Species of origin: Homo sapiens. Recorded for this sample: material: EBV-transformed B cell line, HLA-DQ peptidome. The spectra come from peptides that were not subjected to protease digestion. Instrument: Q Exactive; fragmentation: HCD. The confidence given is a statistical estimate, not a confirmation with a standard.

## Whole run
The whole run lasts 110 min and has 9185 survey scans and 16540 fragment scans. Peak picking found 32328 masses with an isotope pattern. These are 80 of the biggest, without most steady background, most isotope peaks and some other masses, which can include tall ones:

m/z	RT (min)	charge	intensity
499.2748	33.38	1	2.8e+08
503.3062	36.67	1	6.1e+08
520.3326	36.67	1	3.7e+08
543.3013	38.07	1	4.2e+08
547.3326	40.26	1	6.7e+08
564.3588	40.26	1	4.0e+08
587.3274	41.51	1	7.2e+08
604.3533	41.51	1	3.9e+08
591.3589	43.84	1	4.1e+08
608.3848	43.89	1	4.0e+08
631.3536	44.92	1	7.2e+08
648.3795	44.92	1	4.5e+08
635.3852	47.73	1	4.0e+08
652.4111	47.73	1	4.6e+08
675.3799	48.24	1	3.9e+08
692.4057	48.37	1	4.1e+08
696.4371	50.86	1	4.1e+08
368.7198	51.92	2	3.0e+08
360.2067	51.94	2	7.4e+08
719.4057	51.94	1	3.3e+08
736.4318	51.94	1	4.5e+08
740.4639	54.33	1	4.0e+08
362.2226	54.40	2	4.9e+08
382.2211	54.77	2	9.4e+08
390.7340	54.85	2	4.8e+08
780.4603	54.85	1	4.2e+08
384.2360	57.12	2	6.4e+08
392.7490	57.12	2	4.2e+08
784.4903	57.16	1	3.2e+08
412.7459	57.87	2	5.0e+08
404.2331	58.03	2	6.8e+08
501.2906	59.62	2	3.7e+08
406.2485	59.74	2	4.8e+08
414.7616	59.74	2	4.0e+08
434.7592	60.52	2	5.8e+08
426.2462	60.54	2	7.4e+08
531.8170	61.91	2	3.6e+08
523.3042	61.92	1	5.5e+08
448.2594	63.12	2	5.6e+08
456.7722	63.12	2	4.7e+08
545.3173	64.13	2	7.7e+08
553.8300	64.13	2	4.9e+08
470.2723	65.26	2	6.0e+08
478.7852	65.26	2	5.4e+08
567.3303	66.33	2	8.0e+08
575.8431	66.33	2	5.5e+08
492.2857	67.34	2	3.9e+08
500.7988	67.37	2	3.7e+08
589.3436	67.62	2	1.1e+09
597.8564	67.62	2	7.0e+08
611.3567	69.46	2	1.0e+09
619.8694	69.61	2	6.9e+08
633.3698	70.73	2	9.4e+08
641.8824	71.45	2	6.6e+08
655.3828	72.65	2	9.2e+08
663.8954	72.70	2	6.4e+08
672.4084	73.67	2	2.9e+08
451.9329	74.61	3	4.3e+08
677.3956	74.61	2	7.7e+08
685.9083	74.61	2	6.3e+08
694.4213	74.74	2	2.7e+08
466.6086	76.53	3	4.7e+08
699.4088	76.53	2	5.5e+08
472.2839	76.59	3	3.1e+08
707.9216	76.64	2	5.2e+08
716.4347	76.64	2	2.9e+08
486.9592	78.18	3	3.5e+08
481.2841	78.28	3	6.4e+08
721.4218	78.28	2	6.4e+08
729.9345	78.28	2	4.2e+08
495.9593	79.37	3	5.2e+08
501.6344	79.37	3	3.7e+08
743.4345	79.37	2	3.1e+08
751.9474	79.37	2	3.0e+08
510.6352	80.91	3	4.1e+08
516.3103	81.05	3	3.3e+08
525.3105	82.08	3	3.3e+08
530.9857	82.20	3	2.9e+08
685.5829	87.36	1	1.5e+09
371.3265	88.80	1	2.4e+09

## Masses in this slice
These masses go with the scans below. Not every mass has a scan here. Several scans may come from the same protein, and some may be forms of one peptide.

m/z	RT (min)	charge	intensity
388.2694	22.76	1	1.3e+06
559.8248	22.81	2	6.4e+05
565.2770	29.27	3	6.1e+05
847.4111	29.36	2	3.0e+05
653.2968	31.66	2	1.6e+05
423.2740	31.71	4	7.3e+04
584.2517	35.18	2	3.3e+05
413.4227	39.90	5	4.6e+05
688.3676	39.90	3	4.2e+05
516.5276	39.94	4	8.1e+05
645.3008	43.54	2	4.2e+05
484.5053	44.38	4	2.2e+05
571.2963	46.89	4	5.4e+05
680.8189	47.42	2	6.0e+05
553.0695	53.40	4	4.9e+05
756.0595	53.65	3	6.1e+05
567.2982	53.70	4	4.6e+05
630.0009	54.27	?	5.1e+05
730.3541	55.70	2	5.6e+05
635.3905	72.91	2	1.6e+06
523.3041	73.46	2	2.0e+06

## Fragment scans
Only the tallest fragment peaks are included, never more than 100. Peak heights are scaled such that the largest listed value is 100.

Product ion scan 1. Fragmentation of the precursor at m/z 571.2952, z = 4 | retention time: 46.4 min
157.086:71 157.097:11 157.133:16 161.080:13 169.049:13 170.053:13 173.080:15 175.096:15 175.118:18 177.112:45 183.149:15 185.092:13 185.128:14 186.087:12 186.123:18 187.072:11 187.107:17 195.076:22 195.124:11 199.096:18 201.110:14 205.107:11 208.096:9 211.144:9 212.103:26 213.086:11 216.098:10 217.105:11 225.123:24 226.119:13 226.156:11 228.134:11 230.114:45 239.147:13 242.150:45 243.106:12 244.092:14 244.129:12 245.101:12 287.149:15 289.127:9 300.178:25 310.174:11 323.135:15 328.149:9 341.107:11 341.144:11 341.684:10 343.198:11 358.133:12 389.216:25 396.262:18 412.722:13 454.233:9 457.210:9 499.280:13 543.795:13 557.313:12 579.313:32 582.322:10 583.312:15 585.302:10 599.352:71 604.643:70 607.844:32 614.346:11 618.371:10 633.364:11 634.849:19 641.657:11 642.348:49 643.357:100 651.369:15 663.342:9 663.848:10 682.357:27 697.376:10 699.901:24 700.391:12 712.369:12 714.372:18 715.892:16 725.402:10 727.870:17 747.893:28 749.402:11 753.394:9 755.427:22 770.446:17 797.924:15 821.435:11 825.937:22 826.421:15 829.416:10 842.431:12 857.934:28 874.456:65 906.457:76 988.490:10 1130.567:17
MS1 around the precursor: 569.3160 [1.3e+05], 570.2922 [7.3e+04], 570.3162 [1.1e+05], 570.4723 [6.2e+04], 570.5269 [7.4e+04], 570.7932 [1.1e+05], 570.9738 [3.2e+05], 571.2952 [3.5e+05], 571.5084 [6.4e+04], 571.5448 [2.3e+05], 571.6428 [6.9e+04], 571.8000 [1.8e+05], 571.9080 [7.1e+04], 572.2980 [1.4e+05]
Match: IQTQPGYANTLRDAAPKM[+15.9949]YK
ID confidence: 0.99
Competing matches: none
From: Solute carrier family 25 member 3 (SLC25A3, Q00325)
Fragment ions:
b2-NH3+ 225.123
b2+ 242.150
y2+ 310.174
y5++ 341.684
b3+ 343.198
y7++ 412.722
b4-NH3+ 454.233
y3+ 457.210
y4+ 585.302
y16+++ 604.643
b12-H2O++ 663.342
b12-NH3++ 663.848
y5+ 682.357
y12++ 712.369
y13-CH4SO++ 715.892
y13++ 747.893
y6+ 753.394
y15-CH4SO++ 825.937
y14++ 829.416
y15++ 857.934
y16-CH4SO++ 874.456
y16++ 906.457

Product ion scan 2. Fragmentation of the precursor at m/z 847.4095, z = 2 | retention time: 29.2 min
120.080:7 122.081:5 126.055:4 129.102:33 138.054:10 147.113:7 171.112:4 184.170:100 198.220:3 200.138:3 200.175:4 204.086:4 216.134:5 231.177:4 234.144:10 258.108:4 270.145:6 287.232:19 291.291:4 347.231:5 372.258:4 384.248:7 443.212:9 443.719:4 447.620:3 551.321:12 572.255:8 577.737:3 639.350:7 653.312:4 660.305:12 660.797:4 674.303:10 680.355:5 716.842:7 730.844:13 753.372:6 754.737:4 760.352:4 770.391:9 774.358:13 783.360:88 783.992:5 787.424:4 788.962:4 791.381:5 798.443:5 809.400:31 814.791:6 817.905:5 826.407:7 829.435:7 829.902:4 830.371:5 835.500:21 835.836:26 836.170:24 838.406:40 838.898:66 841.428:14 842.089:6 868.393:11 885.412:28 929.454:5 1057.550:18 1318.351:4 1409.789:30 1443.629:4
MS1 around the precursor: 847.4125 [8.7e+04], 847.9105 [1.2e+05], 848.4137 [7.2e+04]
Match: ARREAGEDEEGFLSK
ID confidence: 0.99
Competing matches: none
From: DnaJ homolog subfamily A member 3, mitochondrial (DNAJA3, Q96EY1)
Fragment ions:
immonium F 120.080
y1-H2O+ 129.102
y1+ 147.113
y2-H2O+ 216.134
y2+ 234.144
int EAG 258.108
y3+ 347.231
b3+ 384.248
b8++ 443.212
y5+ 551.321
b10++ 572.255
b12++ 674.303
y6+ 680.355
b13++ 730.844
b7-NH3+ 753.372
b7+ 770.391
b14++ 774.358
y7-H2O+ 791.381
y7+ 809.400
p-H2O++ 838.406
p-NH3++ 838.898
b8-NH3+ 868.393
b8+ 885.412
b13-NH3+ 1443.629

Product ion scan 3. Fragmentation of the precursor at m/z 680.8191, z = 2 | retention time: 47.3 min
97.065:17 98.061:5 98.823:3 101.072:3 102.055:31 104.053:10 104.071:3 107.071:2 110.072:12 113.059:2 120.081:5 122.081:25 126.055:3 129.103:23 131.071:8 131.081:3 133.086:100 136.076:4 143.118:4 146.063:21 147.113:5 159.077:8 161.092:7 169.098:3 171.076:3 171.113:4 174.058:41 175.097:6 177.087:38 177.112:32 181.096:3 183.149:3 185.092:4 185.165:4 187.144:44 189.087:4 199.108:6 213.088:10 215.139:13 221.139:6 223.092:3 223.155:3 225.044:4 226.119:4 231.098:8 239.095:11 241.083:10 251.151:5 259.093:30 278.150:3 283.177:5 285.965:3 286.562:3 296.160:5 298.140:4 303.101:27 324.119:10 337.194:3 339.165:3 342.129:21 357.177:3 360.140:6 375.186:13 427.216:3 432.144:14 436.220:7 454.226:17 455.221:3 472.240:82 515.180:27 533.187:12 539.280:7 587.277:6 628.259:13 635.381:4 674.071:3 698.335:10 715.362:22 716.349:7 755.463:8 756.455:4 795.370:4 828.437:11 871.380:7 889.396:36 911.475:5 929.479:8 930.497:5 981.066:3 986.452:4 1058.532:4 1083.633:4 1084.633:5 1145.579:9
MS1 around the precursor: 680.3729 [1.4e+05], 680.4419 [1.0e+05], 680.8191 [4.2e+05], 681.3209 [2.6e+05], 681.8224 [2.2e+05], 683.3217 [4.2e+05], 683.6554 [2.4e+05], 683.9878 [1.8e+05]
Match: [+42.0106]-MEETIKDPPTSA
ID confidence: 0.99
Competing matches: none
From: Calcium-binding and coiled-coil domain-containing protein 2 (CALCOCO2, Q13137)
Fragment ions:
immonium E 102.055
immonium M 104.053
a1+ 146.063
y2-H2O+ 159.077
int TS-CO 161.092
int TS-H2O 171.076
int PT-CO 171.113
b1+ 174.058
y2+ 177.087
int PT-H2O 181.096
int DP-CO 185.092
int TI-CO 187.144
int TS 189.087
int PT 199.108
int DP 213.088
int TI 215.139
int ET 231.098
int EE-H2O 241.083
int EE 259.093
int PPT-H2O 278.150
int PPT 296.160
b2+ 303.101
int EET-H2O 342.129
y4-H2O+ 357.177
int EET 360.140
y4+ 375.186
b3+ 432.144
y5-H2O+ 454.226
y5+ 472.240
b4-H2O+ 515.180
b4+ 533.187
b5-H2O+ 628.259
y7-NH3+ 698.335
y7+ 715.362
y8+ 828.437
b7-H2O+ 871.380
b7+ 889.396
y9-H2O+ 911.475
y9+ 929.479
b8+ 986.452
y10+ 1058.532

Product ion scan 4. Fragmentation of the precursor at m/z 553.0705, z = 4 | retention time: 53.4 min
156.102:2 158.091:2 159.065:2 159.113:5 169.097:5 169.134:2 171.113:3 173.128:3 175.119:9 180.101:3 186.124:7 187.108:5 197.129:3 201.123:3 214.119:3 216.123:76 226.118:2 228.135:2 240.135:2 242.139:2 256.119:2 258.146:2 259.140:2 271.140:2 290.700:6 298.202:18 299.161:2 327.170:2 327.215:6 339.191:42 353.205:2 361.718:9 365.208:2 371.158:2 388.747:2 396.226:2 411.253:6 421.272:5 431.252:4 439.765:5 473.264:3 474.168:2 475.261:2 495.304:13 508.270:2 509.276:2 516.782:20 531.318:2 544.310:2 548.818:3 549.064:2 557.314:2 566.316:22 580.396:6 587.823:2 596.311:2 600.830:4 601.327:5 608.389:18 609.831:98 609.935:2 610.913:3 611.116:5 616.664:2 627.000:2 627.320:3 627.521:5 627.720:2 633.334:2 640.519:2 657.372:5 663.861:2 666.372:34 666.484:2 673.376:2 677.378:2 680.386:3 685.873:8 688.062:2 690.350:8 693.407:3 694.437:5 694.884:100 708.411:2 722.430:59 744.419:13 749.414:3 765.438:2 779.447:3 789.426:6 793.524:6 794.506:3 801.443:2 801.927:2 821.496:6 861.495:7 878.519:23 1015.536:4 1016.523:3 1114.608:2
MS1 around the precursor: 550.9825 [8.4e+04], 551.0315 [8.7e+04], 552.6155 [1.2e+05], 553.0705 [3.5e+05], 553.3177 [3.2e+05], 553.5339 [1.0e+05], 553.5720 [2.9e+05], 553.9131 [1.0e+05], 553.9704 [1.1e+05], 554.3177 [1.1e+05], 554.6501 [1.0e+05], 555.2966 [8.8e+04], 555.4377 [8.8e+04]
Match: GIRPAINVGLSVSRVGSAAQTR
ID confidence: 0.99
Competing matches: none
From: ATP synthase F(1) complex subunit alpha, mitochondrial (ATP5F1A, P25705)
Fragment ions:
y1-NH3+ 158.091
int SV-CO 159.113
int PA 169.097
b2+ 171.113
int LS-CO 173.128
y1+ 175.119
int NV-CO 186.124
int SV 187.108
int LS 201.123
int NV 214.119
int IN 228.135
int GLS-H2O 240.135
int GLS 258.146
y2-NH3+ 259.140
int NVG 271.140
b3+ 327.215
b7-NH3++ 353.205
b7++ 361.718
int PAIN 396.226
b8++ 411.253
b9-NH3++ 431.252
b9++ 439.765
y9++ 473.264
y4+ 475.261
b5+ 495.304
y10-NH3++ 508.270
y10++ 516.782
p-NH3++++ 548.818
p-NH3++++ iso1 549.064
y11-H2O++ 557.314
y11++ 566.316
a6+ 580.396
y12-H2O++ 600.830
y12-H2O++ iso1 601.327
b6+ 608.389
y12++ 609.831
y6+ 633.334
y13-H2O++ 657.372
y13++ 666.372
y20+++ 680.386
y14-H2O++ 685.873
y7+ 690.350
a7+ 694.437
y14++ 694.884
b7+ 722.430
y15++ 744.419
y8+ 789.426
y16++ 801.443
b8+ 821.496
b9-NH3+ 861.495
b9+ 878.519
y10-NH3+ 1015.536
y11-NH3+ 1114.608

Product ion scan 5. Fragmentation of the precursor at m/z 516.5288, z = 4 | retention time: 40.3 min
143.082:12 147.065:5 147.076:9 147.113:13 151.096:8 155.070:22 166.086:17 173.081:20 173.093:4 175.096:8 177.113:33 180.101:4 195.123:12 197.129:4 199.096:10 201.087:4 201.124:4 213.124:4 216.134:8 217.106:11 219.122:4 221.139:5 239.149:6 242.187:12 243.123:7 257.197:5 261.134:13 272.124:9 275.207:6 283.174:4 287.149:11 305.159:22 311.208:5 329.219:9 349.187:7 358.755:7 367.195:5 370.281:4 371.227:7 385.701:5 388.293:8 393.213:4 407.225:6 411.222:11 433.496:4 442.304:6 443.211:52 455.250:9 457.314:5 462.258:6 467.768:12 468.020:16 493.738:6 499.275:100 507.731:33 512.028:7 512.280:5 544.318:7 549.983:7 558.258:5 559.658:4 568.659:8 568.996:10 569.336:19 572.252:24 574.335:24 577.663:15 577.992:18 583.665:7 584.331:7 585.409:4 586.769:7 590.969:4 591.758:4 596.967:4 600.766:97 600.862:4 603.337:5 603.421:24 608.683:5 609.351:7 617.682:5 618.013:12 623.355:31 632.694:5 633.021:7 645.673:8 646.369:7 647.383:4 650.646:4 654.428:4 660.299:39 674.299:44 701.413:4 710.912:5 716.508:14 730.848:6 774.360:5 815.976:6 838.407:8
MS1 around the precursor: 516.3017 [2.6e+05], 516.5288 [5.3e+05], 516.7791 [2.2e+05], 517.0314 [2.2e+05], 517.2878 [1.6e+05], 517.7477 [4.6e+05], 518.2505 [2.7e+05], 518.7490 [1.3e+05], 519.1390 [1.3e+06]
Compared with scan 2, this peptide measures about 369.28 Da heavier. Shared peaks include that scan's b8++, b10++, b12++, b13++, b14++ and y1+. Moved by the same mass: scan 2's y2+ to 603.421 (y5+ here), y3+ to 716.508 (y6+ here).
Match: ARREAGEDEEGFLSKLKK
ID confidence: 0.99
Competing matches: none
From: DnaJ homolog subfamily A member 3, mitochondrial (DNAJA3, Q96EY1)
Fragment ions:
y1+ 147.113
y2-H2O+ 257.197
y2+ 275.207
int LSK-H2O 311.208
int LSK 329.219
y6++ 358.755
y3-H2O+ 370.281
b7++ 385.701
y3+ 388.293
int LSKL 442.304
b8++ 443.211
int SKLK 457.314
b9++ 507.731
p-H2O++++ 512.028
p-NH3++++ 512.280
b10++ 572.252
b5+ 584.331
y5-H2O+ 585.409
b11-H2O++ 591.758
b16+++ 596.967
b11++ 600.766
y5+ 603.421
b12++ 674.299
y6+ 716.508
b13++ 730.848
b14++ 774.360
b15++ 838.407

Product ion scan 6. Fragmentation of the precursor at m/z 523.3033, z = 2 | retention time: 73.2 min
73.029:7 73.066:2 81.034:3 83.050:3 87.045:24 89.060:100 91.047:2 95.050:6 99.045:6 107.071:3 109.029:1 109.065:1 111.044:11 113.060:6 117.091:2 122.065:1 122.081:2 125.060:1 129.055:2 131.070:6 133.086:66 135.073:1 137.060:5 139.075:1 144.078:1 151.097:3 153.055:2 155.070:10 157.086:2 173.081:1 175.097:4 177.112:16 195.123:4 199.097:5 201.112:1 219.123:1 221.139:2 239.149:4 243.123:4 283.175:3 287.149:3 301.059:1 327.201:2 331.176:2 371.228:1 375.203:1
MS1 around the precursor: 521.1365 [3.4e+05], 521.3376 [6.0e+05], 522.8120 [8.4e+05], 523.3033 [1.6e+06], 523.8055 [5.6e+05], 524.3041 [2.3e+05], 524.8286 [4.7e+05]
Match: not identified

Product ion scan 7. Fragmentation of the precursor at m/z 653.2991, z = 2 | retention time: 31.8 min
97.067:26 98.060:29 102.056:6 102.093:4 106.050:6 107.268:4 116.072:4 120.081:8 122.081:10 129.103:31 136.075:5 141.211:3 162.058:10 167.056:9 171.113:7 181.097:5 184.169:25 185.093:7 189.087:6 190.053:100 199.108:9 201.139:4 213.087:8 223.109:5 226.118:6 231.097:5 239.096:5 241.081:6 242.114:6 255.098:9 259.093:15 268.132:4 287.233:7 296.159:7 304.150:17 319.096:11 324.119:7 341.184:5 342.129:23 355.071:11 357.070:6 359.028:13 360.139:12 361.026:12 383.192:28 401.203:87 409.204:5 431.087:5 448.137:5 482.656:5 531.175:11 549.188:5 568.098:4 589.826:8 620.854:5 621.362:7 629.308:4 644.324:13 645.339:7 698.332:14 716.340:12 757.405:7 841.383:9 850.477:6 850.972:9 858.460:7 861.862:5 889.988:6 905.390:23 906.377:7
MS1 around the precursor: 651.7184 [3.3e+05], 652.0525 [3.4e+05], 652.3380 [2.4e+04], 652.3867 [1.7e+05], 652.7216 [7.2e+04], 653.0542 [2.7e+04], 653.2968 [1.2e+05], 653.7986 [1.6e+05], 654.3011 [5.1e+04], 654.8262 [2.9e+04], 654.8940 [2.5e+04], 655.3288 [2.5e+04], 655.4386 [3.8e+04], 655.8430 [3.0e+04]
Match: [+42.0106]-M[+15.9949]EETIKDPPTS
ID confidence: 0.99
Competing matches: none
From: Calcium-binding and coiled-coil domain-containing protein 2 (CALCOCO2, Q13137)
Fragment ions:
immonium E 102.056
y1+ 106.050
a1+ 162.058
int PT-CO 171.113
int PT-H2O 181.097
int DP-CO 185.093
y2-H2O+ 189.087
b1+ 190.053
int PT 199.108
int DP 213.087
int ET 231.097
int EE-H2O 241.081
b2-CH4SO+ 255.098
int EE 259.093
int PPT 296.159
y3+ 304.150
b2+ 319.096
int KDP 341.184
int EET-H2O 342.129
int EET 360.139
y4-H2O+ 383.192
y4+ 401.203
b3+ 448.137
b4-H2O+ 531.175
b4+ 549.188
y6+ 644.324
y7+ 757.405
y8+ 858.460
b7+ 905.390

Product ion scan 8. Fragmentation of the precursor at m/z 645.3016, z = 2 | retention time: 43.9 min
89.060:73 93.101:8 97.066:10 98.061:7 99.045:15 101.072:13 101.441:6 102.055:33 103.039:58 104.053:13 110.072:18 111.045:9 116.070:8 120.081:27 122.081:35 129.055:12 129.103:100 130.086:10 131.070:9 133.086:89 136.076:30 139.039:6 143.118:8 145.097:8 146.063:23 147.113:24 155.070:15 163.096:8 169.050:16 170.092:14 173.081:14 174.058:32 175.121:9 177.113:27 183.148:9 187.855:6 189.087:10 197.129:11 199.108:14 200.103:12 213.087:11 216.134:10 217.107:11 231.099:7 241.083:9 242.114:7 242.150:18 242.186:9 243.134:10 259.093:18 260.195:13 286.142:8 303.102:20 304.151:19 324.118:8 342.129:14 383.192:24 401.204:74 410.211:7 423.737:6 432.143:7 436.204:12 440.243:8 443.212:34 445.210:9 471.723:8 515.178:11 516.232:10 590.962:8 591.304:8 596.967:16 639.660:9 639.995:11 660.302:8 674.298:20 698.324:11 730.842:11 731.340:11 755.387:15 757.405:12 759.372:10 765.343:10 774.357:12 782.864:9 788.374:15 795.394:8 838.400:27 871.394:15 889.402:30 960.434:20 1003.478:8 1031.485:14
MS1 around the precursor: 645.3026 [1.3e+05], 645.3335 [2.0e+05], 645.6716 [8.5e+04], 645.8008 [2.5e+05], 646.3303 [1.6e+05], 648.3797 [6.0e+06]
Against scan 7, this peptide measures about 15.99 Da lighter. Shared peaks include scan 7's y3+, y4+ and y7+. Shifted by that mass: that scan's b1+ to 174.058, b2+ to 303.102, b3+ to 432.143, b7+ to 889.402.
Match: [+42.0106]-MEETIKDPPTS
ID confidence: 0.99
Competing matches: none
From: Calcium-binding and coiled-coil domain-containing protein 2 (CALCOCO2, Q13137)
Fragment ions:
immonium E 102.055
immonium M 104.053
a1+ 146.063
b1+ 174.058
y2-H2O+ 189.087
y3-H2O+ 286.142
b2+ 303.102
y3+ 304.151
y4-H2O+ 383.192
y4+ 401.204
b3+ 432.143
b7-H2O++ 436.204
b7++ 445.210
b4-H2O+ 515.178
y5+ 516.232
y7+ 757.405
b7-H2O+ 871.394
b7+ 889.402

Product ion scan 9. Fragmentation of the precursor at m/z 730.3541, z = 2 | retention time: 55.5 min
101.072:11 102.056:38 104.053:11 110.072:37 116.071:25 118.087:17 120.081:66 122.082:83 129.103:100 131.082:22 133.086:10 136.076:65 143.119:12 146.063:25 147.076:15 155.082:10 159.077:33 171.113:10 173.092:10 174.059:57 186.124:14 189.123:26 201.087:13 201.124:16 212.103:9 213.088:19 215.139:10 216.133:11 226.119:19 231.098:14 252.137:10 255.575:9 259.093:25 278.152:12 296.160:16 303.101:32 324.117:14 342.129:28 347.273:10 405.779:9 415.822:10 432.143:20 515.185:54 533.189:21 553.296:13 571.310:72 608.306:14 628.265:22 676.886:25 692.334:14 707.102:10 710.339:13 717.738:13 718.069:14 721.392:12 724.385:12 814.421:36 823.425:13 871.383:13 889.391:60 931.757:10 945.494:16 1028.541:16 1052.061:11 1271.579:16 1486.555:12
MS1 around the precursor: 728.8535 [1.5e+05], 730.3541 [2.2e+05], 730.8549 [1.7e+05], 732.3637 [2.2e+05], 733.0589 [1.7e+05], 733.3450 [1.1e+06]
Relative to scan 3, the neutral mass is about 99.07 Da heavier. The peaks in common include scan 3's b1+, b2+, b3+, b4+ and b7+. Shifted by that mass: that scan's y5+ to 571.310 (y6+ here), y7+ to 814.421 (y8+ here).
Match: [+42.0106]-MEETIKDPPTSAV
ID confidence: 0.99
Competing matches: none
From: Calcium-binding and coiled-coil domain-containing protein 2 (CALCOCO2, Q13137)
Fragment ions:
immonium E 102.056
immonium M 104.053
y1+ 118.087
a1+ 146.063
y2-H2O+ 171.113
b1+ 174.059
y2+ 189.123
int PPT-H2O 278.152
int PPT 296.160
b2+ 303.101
b3+ 432.143
b4-H2O+ 515.185
b4+ 533.189
y6-H2O+ 553.296
y6+ 571.310
b5-H2O+ 628.265
y8+ 814.421
b7-H2O+ 871.383
b7+ 889.391
b11+ 1271.579

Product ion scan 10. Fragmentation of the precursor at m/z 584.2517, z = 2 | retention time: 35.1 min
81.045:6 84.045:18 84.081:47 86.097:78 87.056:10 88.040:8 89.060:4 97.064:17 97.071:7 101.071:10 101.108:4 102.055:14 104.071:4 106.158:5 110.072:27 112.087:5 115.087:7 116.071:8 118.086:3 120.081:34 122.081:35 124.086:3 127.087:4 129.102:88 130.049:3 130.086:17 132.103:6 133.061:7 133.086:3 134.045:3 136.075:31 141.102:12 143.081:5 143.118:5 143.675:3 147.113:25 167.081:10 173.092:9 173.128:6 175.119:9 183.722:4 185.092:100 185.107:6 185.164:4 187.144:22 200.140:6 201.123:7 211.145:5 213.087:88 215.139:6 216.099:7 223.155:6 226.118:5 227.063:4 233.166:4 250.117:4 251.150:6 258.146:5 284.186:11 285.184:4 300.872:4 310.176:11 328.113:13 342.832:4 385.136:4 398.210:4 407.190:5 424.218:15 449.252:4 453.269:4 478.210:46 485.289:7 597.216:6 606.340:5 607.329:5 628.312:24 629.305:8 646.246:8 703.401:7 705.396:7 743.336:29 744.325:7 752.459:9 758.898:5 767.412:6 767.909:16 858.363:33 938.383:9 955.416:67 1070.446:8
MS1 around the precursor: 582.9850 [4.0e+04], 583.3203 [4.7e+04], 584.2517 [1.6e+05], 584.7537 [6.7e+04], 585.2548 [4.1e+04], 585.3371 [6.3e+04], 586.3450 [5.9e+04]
Match: PDPDDGFNYK
ID confidence: 0.99
Competing matches: none
From: Calumenin (CALU, O43852)
Fragment ions:
immonium K-NH3 84.081
immonium N 87.056
immonium D 88.040
immonium K 101.108
immonium F 120.081
y1-H2O+ 129.102
y1-NH3+ 130.086
immonium Y 136.075
y1+ 147.113
a2+ 185.092
b2+ 213.087
y2+ 310.176
int DPD 328.113
int PDDG 385.136
y3-NH3+ 407.190
y3+ 424.218
y8++ 478.210
b6+ 597.216
y5+ 628.312
int PDDGFN 646.246
y6+ 743.336
y7+ 858.363
y8-NH3+ 938.383
y8+ 955.416
y9+ 1070.446

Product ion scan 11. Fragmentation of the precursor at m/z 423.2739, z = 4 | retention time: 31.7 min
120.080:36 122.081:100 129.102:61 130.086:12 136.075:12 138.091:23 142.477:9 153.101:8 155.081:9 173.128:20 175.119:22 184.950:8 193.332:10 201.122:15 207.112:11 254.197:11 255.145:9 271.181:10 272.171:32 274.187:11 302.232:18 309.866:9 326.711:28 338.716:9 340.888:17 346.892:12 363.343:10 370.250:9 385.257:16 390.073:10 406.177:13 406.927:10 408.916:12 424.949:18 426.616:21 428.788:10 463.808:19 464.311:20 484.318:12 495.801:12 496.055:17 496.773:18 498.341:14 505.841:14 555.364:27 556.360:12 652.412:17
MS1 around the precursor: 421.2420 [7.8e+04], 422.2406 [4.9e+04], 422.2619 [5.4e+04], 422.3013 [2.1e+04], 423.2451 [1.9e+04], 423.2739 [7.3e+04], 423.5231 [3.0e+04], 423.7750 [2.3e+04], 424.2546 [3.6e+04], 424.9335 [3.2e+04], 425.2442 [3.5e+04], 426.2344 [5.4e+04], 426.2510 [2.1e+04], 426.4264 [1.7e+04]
Match: TRRRVGLKAPGIIPR
ID confidence: 0.98
Competing matches: none
From: ATP synthase F(1) complex subunit alpha, mitochondrial (ATP5F1A, P25705)
Fragment ions:
y1+ 175.119
y2-NH3+ 255.145
y2+ 272.171
y6++ 326.711
b9+++ 346.892
y3+ 385.257
b8++ 484.318
y4+ 498.341
y5+ 555.364
y6+ 652.412

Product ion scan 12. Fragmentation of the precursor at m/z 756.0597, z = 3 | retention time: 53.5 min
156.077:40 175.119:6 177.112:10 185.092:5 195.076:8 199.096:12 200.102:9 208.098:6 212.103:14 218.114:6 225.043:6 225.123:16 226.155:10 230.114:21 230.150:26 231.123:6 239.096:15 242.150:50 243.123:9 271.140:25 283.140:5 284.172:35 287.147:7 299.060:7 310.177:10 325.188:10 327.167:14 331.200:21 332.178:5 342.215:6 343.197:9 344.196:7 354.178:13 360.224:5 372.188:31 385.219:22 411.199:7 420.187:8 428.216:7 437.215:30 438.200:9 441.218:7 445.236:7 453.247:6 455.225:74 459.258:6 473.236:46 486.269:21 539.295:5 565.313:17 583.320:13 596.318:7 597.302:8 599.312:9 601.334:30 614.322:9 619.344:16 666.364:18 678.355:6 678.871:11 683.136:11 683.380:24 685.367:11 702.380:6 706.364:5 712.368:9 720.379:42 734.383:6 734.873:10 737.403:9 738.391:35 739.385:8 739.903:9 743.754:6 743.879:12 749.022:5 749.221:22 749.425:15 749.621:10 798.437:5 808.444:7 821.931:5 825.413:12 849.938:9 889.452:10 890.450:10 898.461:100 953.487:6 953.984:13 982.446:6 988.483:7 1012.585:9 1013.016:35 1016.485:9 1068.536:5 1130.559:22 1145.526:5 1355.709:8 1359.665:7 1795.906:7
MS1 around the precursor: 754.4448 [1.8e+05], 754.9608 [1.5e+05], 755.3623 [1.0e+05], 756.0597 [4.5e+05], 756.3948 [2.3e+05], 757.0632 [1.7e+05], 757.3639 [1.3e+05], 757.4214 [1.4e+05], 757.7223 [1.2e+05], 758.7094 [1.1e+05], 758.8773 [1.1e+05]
Compared with scan 1, the neutral mass is about 15.99 Da lighter. Recurring here: scan 1's b2+, b3+ and y2+. Moved by the same mass, divided by the ion's charge: that scan's y3+ to 441.218, y5+ to 666.364, y6+ to 737.403, y15++ to 849.938, y16++ to 898.461.
Match: IQTQPGYANTLRDAAPKMYK
ID confidence: 0.99
Competing matches: none
From: Solute carrier family 25 member 3 (SLC25A3, Q00325)
Fragment ions:
b2-NH3+ 225.123
b2+ 242.150
int QPG 283.140
y2+ 310.177
b3-H2O+ 325.188
int TQP 327.167
b3+ 343.197
int LRD 385.219
y3+ 441.218
b4-H2O+ 453.247
int QTQP 455.225
int TLRD 486.269
y5+ 666.364
y6-NH3+ 720.379
y6+ 737.403
y7+ 808.444
y15++ 849.938
y16-H2O++ 889.452
y16++ 898.461
y17-H2O++ 953.487
y17-NH3++ 953.984
y18++ 1013.016
y19-NH3++ 1068.536
y16+ 1795.906

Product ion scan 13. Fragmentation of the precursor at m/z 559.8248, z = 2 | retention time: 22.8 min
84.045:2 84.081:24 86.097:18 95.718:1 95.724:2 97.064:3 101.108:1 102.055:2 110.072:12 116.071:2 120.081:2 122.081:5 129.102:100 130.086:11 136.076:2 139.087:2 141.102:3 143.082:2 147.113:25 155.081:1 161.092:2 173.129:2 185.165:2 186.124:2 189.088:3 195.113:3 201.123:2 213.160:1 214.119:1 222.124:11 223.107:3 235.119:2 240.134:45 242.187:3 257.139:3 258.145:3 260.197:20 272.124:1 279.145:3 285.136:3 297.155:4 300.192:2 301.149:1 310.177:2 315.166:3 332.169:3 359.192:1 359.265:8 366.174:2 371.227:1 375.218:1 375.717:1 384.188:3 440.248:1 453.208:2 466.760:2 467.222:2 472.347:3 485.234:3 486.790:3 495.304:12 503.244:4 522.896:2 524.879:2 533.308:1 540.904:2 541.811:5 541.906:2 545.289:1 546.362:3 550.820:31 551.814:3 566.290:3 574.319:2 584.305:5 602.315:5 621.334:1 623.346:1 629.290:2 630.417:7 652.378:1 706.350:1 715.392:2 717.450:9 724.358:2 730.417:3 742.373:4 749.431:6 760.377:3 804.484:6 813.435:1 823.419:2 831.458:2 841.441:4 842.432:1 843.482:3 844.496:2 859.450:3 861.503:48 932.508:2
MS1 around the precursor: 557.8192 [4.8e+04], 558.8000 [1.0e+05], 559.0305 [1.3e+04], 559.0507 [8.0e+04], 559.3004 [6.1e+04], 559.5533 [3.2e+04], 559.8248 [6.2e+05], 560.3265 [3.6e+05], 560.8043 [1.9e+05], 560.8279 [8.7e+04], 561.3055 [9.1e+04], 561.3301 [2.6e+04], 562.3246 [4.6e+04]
Match: EKGSSASLVLK
ID confidence: 0.99
Competing matches: none
From: Solute carrier family 25 member 3 (SLC25A3, Q00325)
Fragment ions:
immonium E-H2O 84.045
immonium K-NH3 84.081
immonium L/I 86.097
immonium K 101.108
a1+ 102.055
y1-H2O+ 129.102
y1-NH3+ 130.086
y1+ 147.113
int SL-CO 173.129
int LV-CO 185.165
int KG 186.124
int SL 201.123
int LV 213.160
b2-H2O+ 240.134
y2-H2O+ 242.187
b2+ 258.145
y2+ 260.197
b6-NH3++ 272.124
b3-H2O+ 297.155
int SLV 300.192
b3+ 315.166
int SASL 359.192
y3+ 359.265
int ASLV 371.227
b4-H2O+ 384.188
y4+ 472.347
y10-NH3++ 486.790
y10++ 495.304
p-H2O++ 550.820
b7-H2O+ 629.290
y6+ 630.417
y7+ 717.450
b8-H2O+ 742.373
b8+ 760.377
y8+ 804.484
a9+ 831.458
b9-H2O+ 841.441
b9-NH3+ 842.432
b9+ 859.450
y9+ 861.503

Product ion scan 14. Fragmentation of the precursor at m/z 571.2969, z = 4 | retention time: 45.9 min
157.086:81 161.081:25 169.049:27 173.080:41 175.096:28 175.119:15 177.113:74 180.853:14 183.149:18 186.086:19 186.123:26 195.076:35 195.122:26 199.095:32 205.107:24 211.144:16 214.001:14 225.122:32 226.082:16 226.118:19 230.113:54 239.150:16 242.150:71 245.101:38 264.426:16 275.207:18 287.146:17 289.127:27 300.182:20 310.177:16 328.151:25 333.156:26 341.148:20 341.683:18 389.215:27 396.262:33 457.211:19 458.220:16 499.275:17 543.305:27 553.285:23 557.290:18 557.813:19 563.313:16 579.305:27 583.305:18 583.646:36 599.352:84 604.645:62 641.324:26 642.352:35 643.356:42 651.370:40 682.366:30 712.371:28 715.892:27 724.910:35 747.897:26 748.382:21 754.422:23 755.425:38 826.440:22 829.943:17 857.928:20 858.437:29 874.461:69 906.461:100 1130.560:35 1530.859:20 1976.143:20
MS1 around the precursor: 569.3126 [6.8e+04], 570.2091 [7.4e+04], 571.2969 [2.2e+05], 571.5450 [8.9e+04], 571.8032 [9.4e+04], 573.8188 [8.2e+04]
The same precursor as scan 1. Recurring here: that scan's y3+, y5+, y5++, y12++, y13++, y15++, y16++ and y16+++.
Match: IQTQPGYANTLRDAAPKM[+15.9949]YK
ID confidence: 0.90
Competing matches: none
From: Solute carrier family 25 member 3 (SLC25A3, Q00325)
Fragment ions:
b2-NH3+ 225.122
b2+ 242.150
y2+ 310.177
y5++ 341.683
y3+ 457.211
y14+++ 553.285
y16+++ 604.645
y5+ 682.366
y12++ 712.371
y13-CH4SO++ 715.892
y13++ 747.897
y15++ 857.928
y15++ iso1 858.437
y16-CH4SO++ 874.461
y16++ 906.461

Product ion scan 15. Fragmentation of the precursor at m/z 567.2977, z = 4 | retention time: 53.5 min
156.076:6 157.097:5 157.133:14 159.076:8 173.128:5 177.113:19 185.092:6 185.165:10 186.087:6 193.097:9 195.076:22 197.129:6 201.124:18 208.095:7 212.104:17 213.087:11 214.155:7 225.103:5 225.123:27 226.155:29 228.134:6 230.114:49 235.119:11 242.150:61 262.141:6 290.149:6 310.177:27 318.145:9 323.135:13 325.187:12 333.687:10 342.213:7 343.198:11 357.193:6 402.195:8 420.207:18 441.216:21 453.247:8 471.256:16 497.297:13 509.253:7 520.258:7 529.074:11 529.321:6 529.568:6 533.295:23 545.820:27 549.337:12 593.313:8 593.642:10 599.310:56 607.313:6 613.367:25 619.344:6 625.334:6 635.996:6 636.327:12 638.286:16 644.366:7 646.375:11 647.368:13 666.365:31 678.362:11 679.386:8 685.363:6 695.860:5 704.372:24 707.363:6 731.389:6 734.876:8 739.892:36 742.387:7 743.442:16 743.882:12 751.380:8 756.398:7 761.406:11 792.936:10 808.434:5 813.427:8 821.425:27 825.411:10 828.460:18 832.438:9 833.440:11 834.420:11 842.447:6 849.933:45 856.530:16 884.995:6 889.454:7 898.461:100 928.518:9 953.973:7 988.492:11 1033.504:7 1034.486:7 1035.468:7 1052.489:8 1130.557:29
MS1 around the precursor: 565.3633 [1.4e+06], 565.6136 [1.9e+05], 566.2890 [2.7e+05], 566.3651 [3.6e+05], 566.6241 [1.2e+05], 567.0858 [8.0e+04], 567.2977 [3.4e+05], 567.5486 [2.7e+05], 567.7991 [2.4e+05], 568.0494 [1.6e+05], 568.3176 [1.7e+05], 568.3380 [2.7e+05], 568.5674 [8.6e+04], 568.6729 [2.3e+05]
The same neutral mass as scan 12, in a different charge state and at about the same time. Recurring here: scan 12's b2+, b3+, y2+, y3+, y5+, y7+, y15++ and y16++.
Match: IQTQPGYANTLRDAAPKMYK
ID confidence: 0.99
Competing matches: none
From: Solute carrier family 25 member 3 (SLC25A3, Q00325)
Fragment ions:
int AN 186.087
int QT-H2O 212.104
a2+ 214.155
b2-NH3+ 225.123
int PK 226.155
int QT 230.114
b2+ 242.150
y2+ 310.177
int PGY 318.145
b3-H2O+ 325.187
y5++ 333.687
b3+ 343.198
int PKM 357.193
y3+ 441.216
b4-H2O+ 453.247
b4+ 471.256
int PKMY 520.258
y16+++ 599.310
b6+ 625.334
y5+ 666.365
y12-NH3++ 695.860
y12++ 704.372
b19+++ 707.363
y13++ 739.892
y7+ 808.434
y14++ 821.425
y15++ 849.933
y16-H2O++ 889.454
y16++ 898.461
y17-NH3++ 953.973

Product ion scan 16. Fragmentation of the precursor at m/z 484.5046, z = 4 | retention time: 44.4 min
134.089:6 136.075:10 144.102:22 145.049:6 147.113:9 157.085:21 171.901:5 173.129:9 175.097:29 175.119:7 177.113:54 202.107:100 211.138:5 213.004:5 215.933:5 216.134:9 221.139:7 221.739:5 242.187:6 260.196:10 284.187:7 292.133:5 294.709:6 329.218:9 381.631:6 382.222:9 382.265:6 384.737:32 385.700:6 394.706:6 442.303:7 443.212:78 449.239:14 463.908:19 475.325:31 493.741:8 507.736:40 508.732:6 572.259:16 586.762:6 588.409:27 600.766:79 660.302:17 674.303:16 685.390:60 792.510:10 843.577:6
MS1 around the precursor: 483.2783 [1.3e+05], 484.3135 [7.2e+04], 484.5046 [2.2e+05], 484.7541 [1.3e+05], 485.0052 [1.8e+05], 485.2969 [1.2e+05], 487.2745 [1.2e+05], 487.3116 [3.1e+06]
Against scan 5, the neutral mass is about 128.10 Da lighter. Recurring here: scan 5's b7++, b8++, b9++, b10++, b11++, b12++ and y1+. Moved by the same mass, divided by the ion's charge: that scan's y3+ to 260.196 (y2+ here), y5+ to 475.325 (y4+ here), y6+ to 588.409 (y5+ here), y6++ to 294.709 (y5++ here).
Match: ARREAGEDEEGFLSKLK
ID confidence: 0.99
Competing matches: none
From: DnaJ homolog subfamily A member 3, mitochondrial (DNAJA3, Q96EY1)
Fragment ions:
y1+ 147.113
y2-H2O+ 242.187
y2+ 260.196
y5++ 294.709
int LSK 329.218
b7++ 385.700
int LSKL 442.303
b8++ 443.212
y4+ 475.325
b9++ 507.736
b10++ 572.259
y5+ 588.409
b11++ 600.766
b12++ 674.303
y7+ 792.510

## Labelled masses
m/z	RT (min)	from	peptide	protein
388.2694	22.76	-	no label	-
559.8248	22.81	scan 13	EKGSSASLVLK	SLC25A3
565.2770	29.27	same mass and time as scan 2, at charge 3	ARREAGEDEEGFLSK	DNAJA3
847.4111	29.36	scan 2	ARREAGEDEEGFLSK	DNAJA3
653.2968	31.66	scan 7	[+42.0106]-M[+15.9949]EETIKDPPTS	CALCOCO2
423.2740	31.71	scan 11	TRRRVGLKAPGIIPR	ATP5F1A
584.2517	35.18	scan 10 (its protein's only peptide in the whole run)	PDPDDGFNYK	CALU (rests on one peptide)
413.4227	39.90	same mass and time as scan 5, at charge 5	ARREAGEDEEGFLSKLKK	DNAJA3
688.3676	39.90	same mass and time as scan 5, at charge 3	ARREAGEDEEGFLSKLKK	DNAJA3
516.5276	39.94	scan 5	ARREAGEDEEGFLSKLKK	DNAJA3
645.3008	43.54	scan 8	[+42.0106]-MEETIKDPPTS	CALCOCO2
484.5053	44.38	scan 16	ARREAGEDEEGFLSKLK	DNAJA3
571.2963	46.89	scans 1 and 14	IQTQPGYANTLRDAAPKM[+15.9949]YK	SLC25A3
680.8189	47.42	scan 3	[+42.0106]-MEETIKDPPTSA	CALCOCO2
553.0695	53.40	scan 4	GIRPAINVGLSVSRVGSAAQTR	ATP5F1A
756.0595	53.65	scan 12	IQTQPGYANTLRDAAPKMYK	SLC25A3
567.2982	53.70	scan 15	IQTQPGYANTLRDAAPKMYK	SLC25A3
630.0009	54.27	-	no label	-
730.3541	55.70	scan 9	[+42.0106]-MEETIKDPPTSAV	CALCOCO2
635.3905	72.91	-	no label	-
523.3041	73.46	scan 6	no label	-

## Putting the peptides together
- Scans 1, 12, 13, 14 and 15: 2 peptides of Solute carrier family 25 member 3 (SLC25A3, Q00325). These scans cover residues 190-209 and 294-304 of its 362 residues.
- Scans 2, 5 and 16: 3 peptides of DnaJ homolog subfamily A member 3, mitochondrial (DNAJA3, Q96EY1). These scans cover residues 459-476 of its 480 residues.
- Scans 3, 7, 8 and 9: 3 peptides of Calcium-binding and coiled-coil domain-containing protein 2 (CALCOCO2, Q13137). These scans cover residues 1-13 of its 446 residues.
- Scans 4 and 11: 2 peptides of ATP synthase F(1) complex subunit alpha, mitochondrial (ATP5F1A, P25705). These scans cover residues 168-182 and 403-424 of its 553 residues.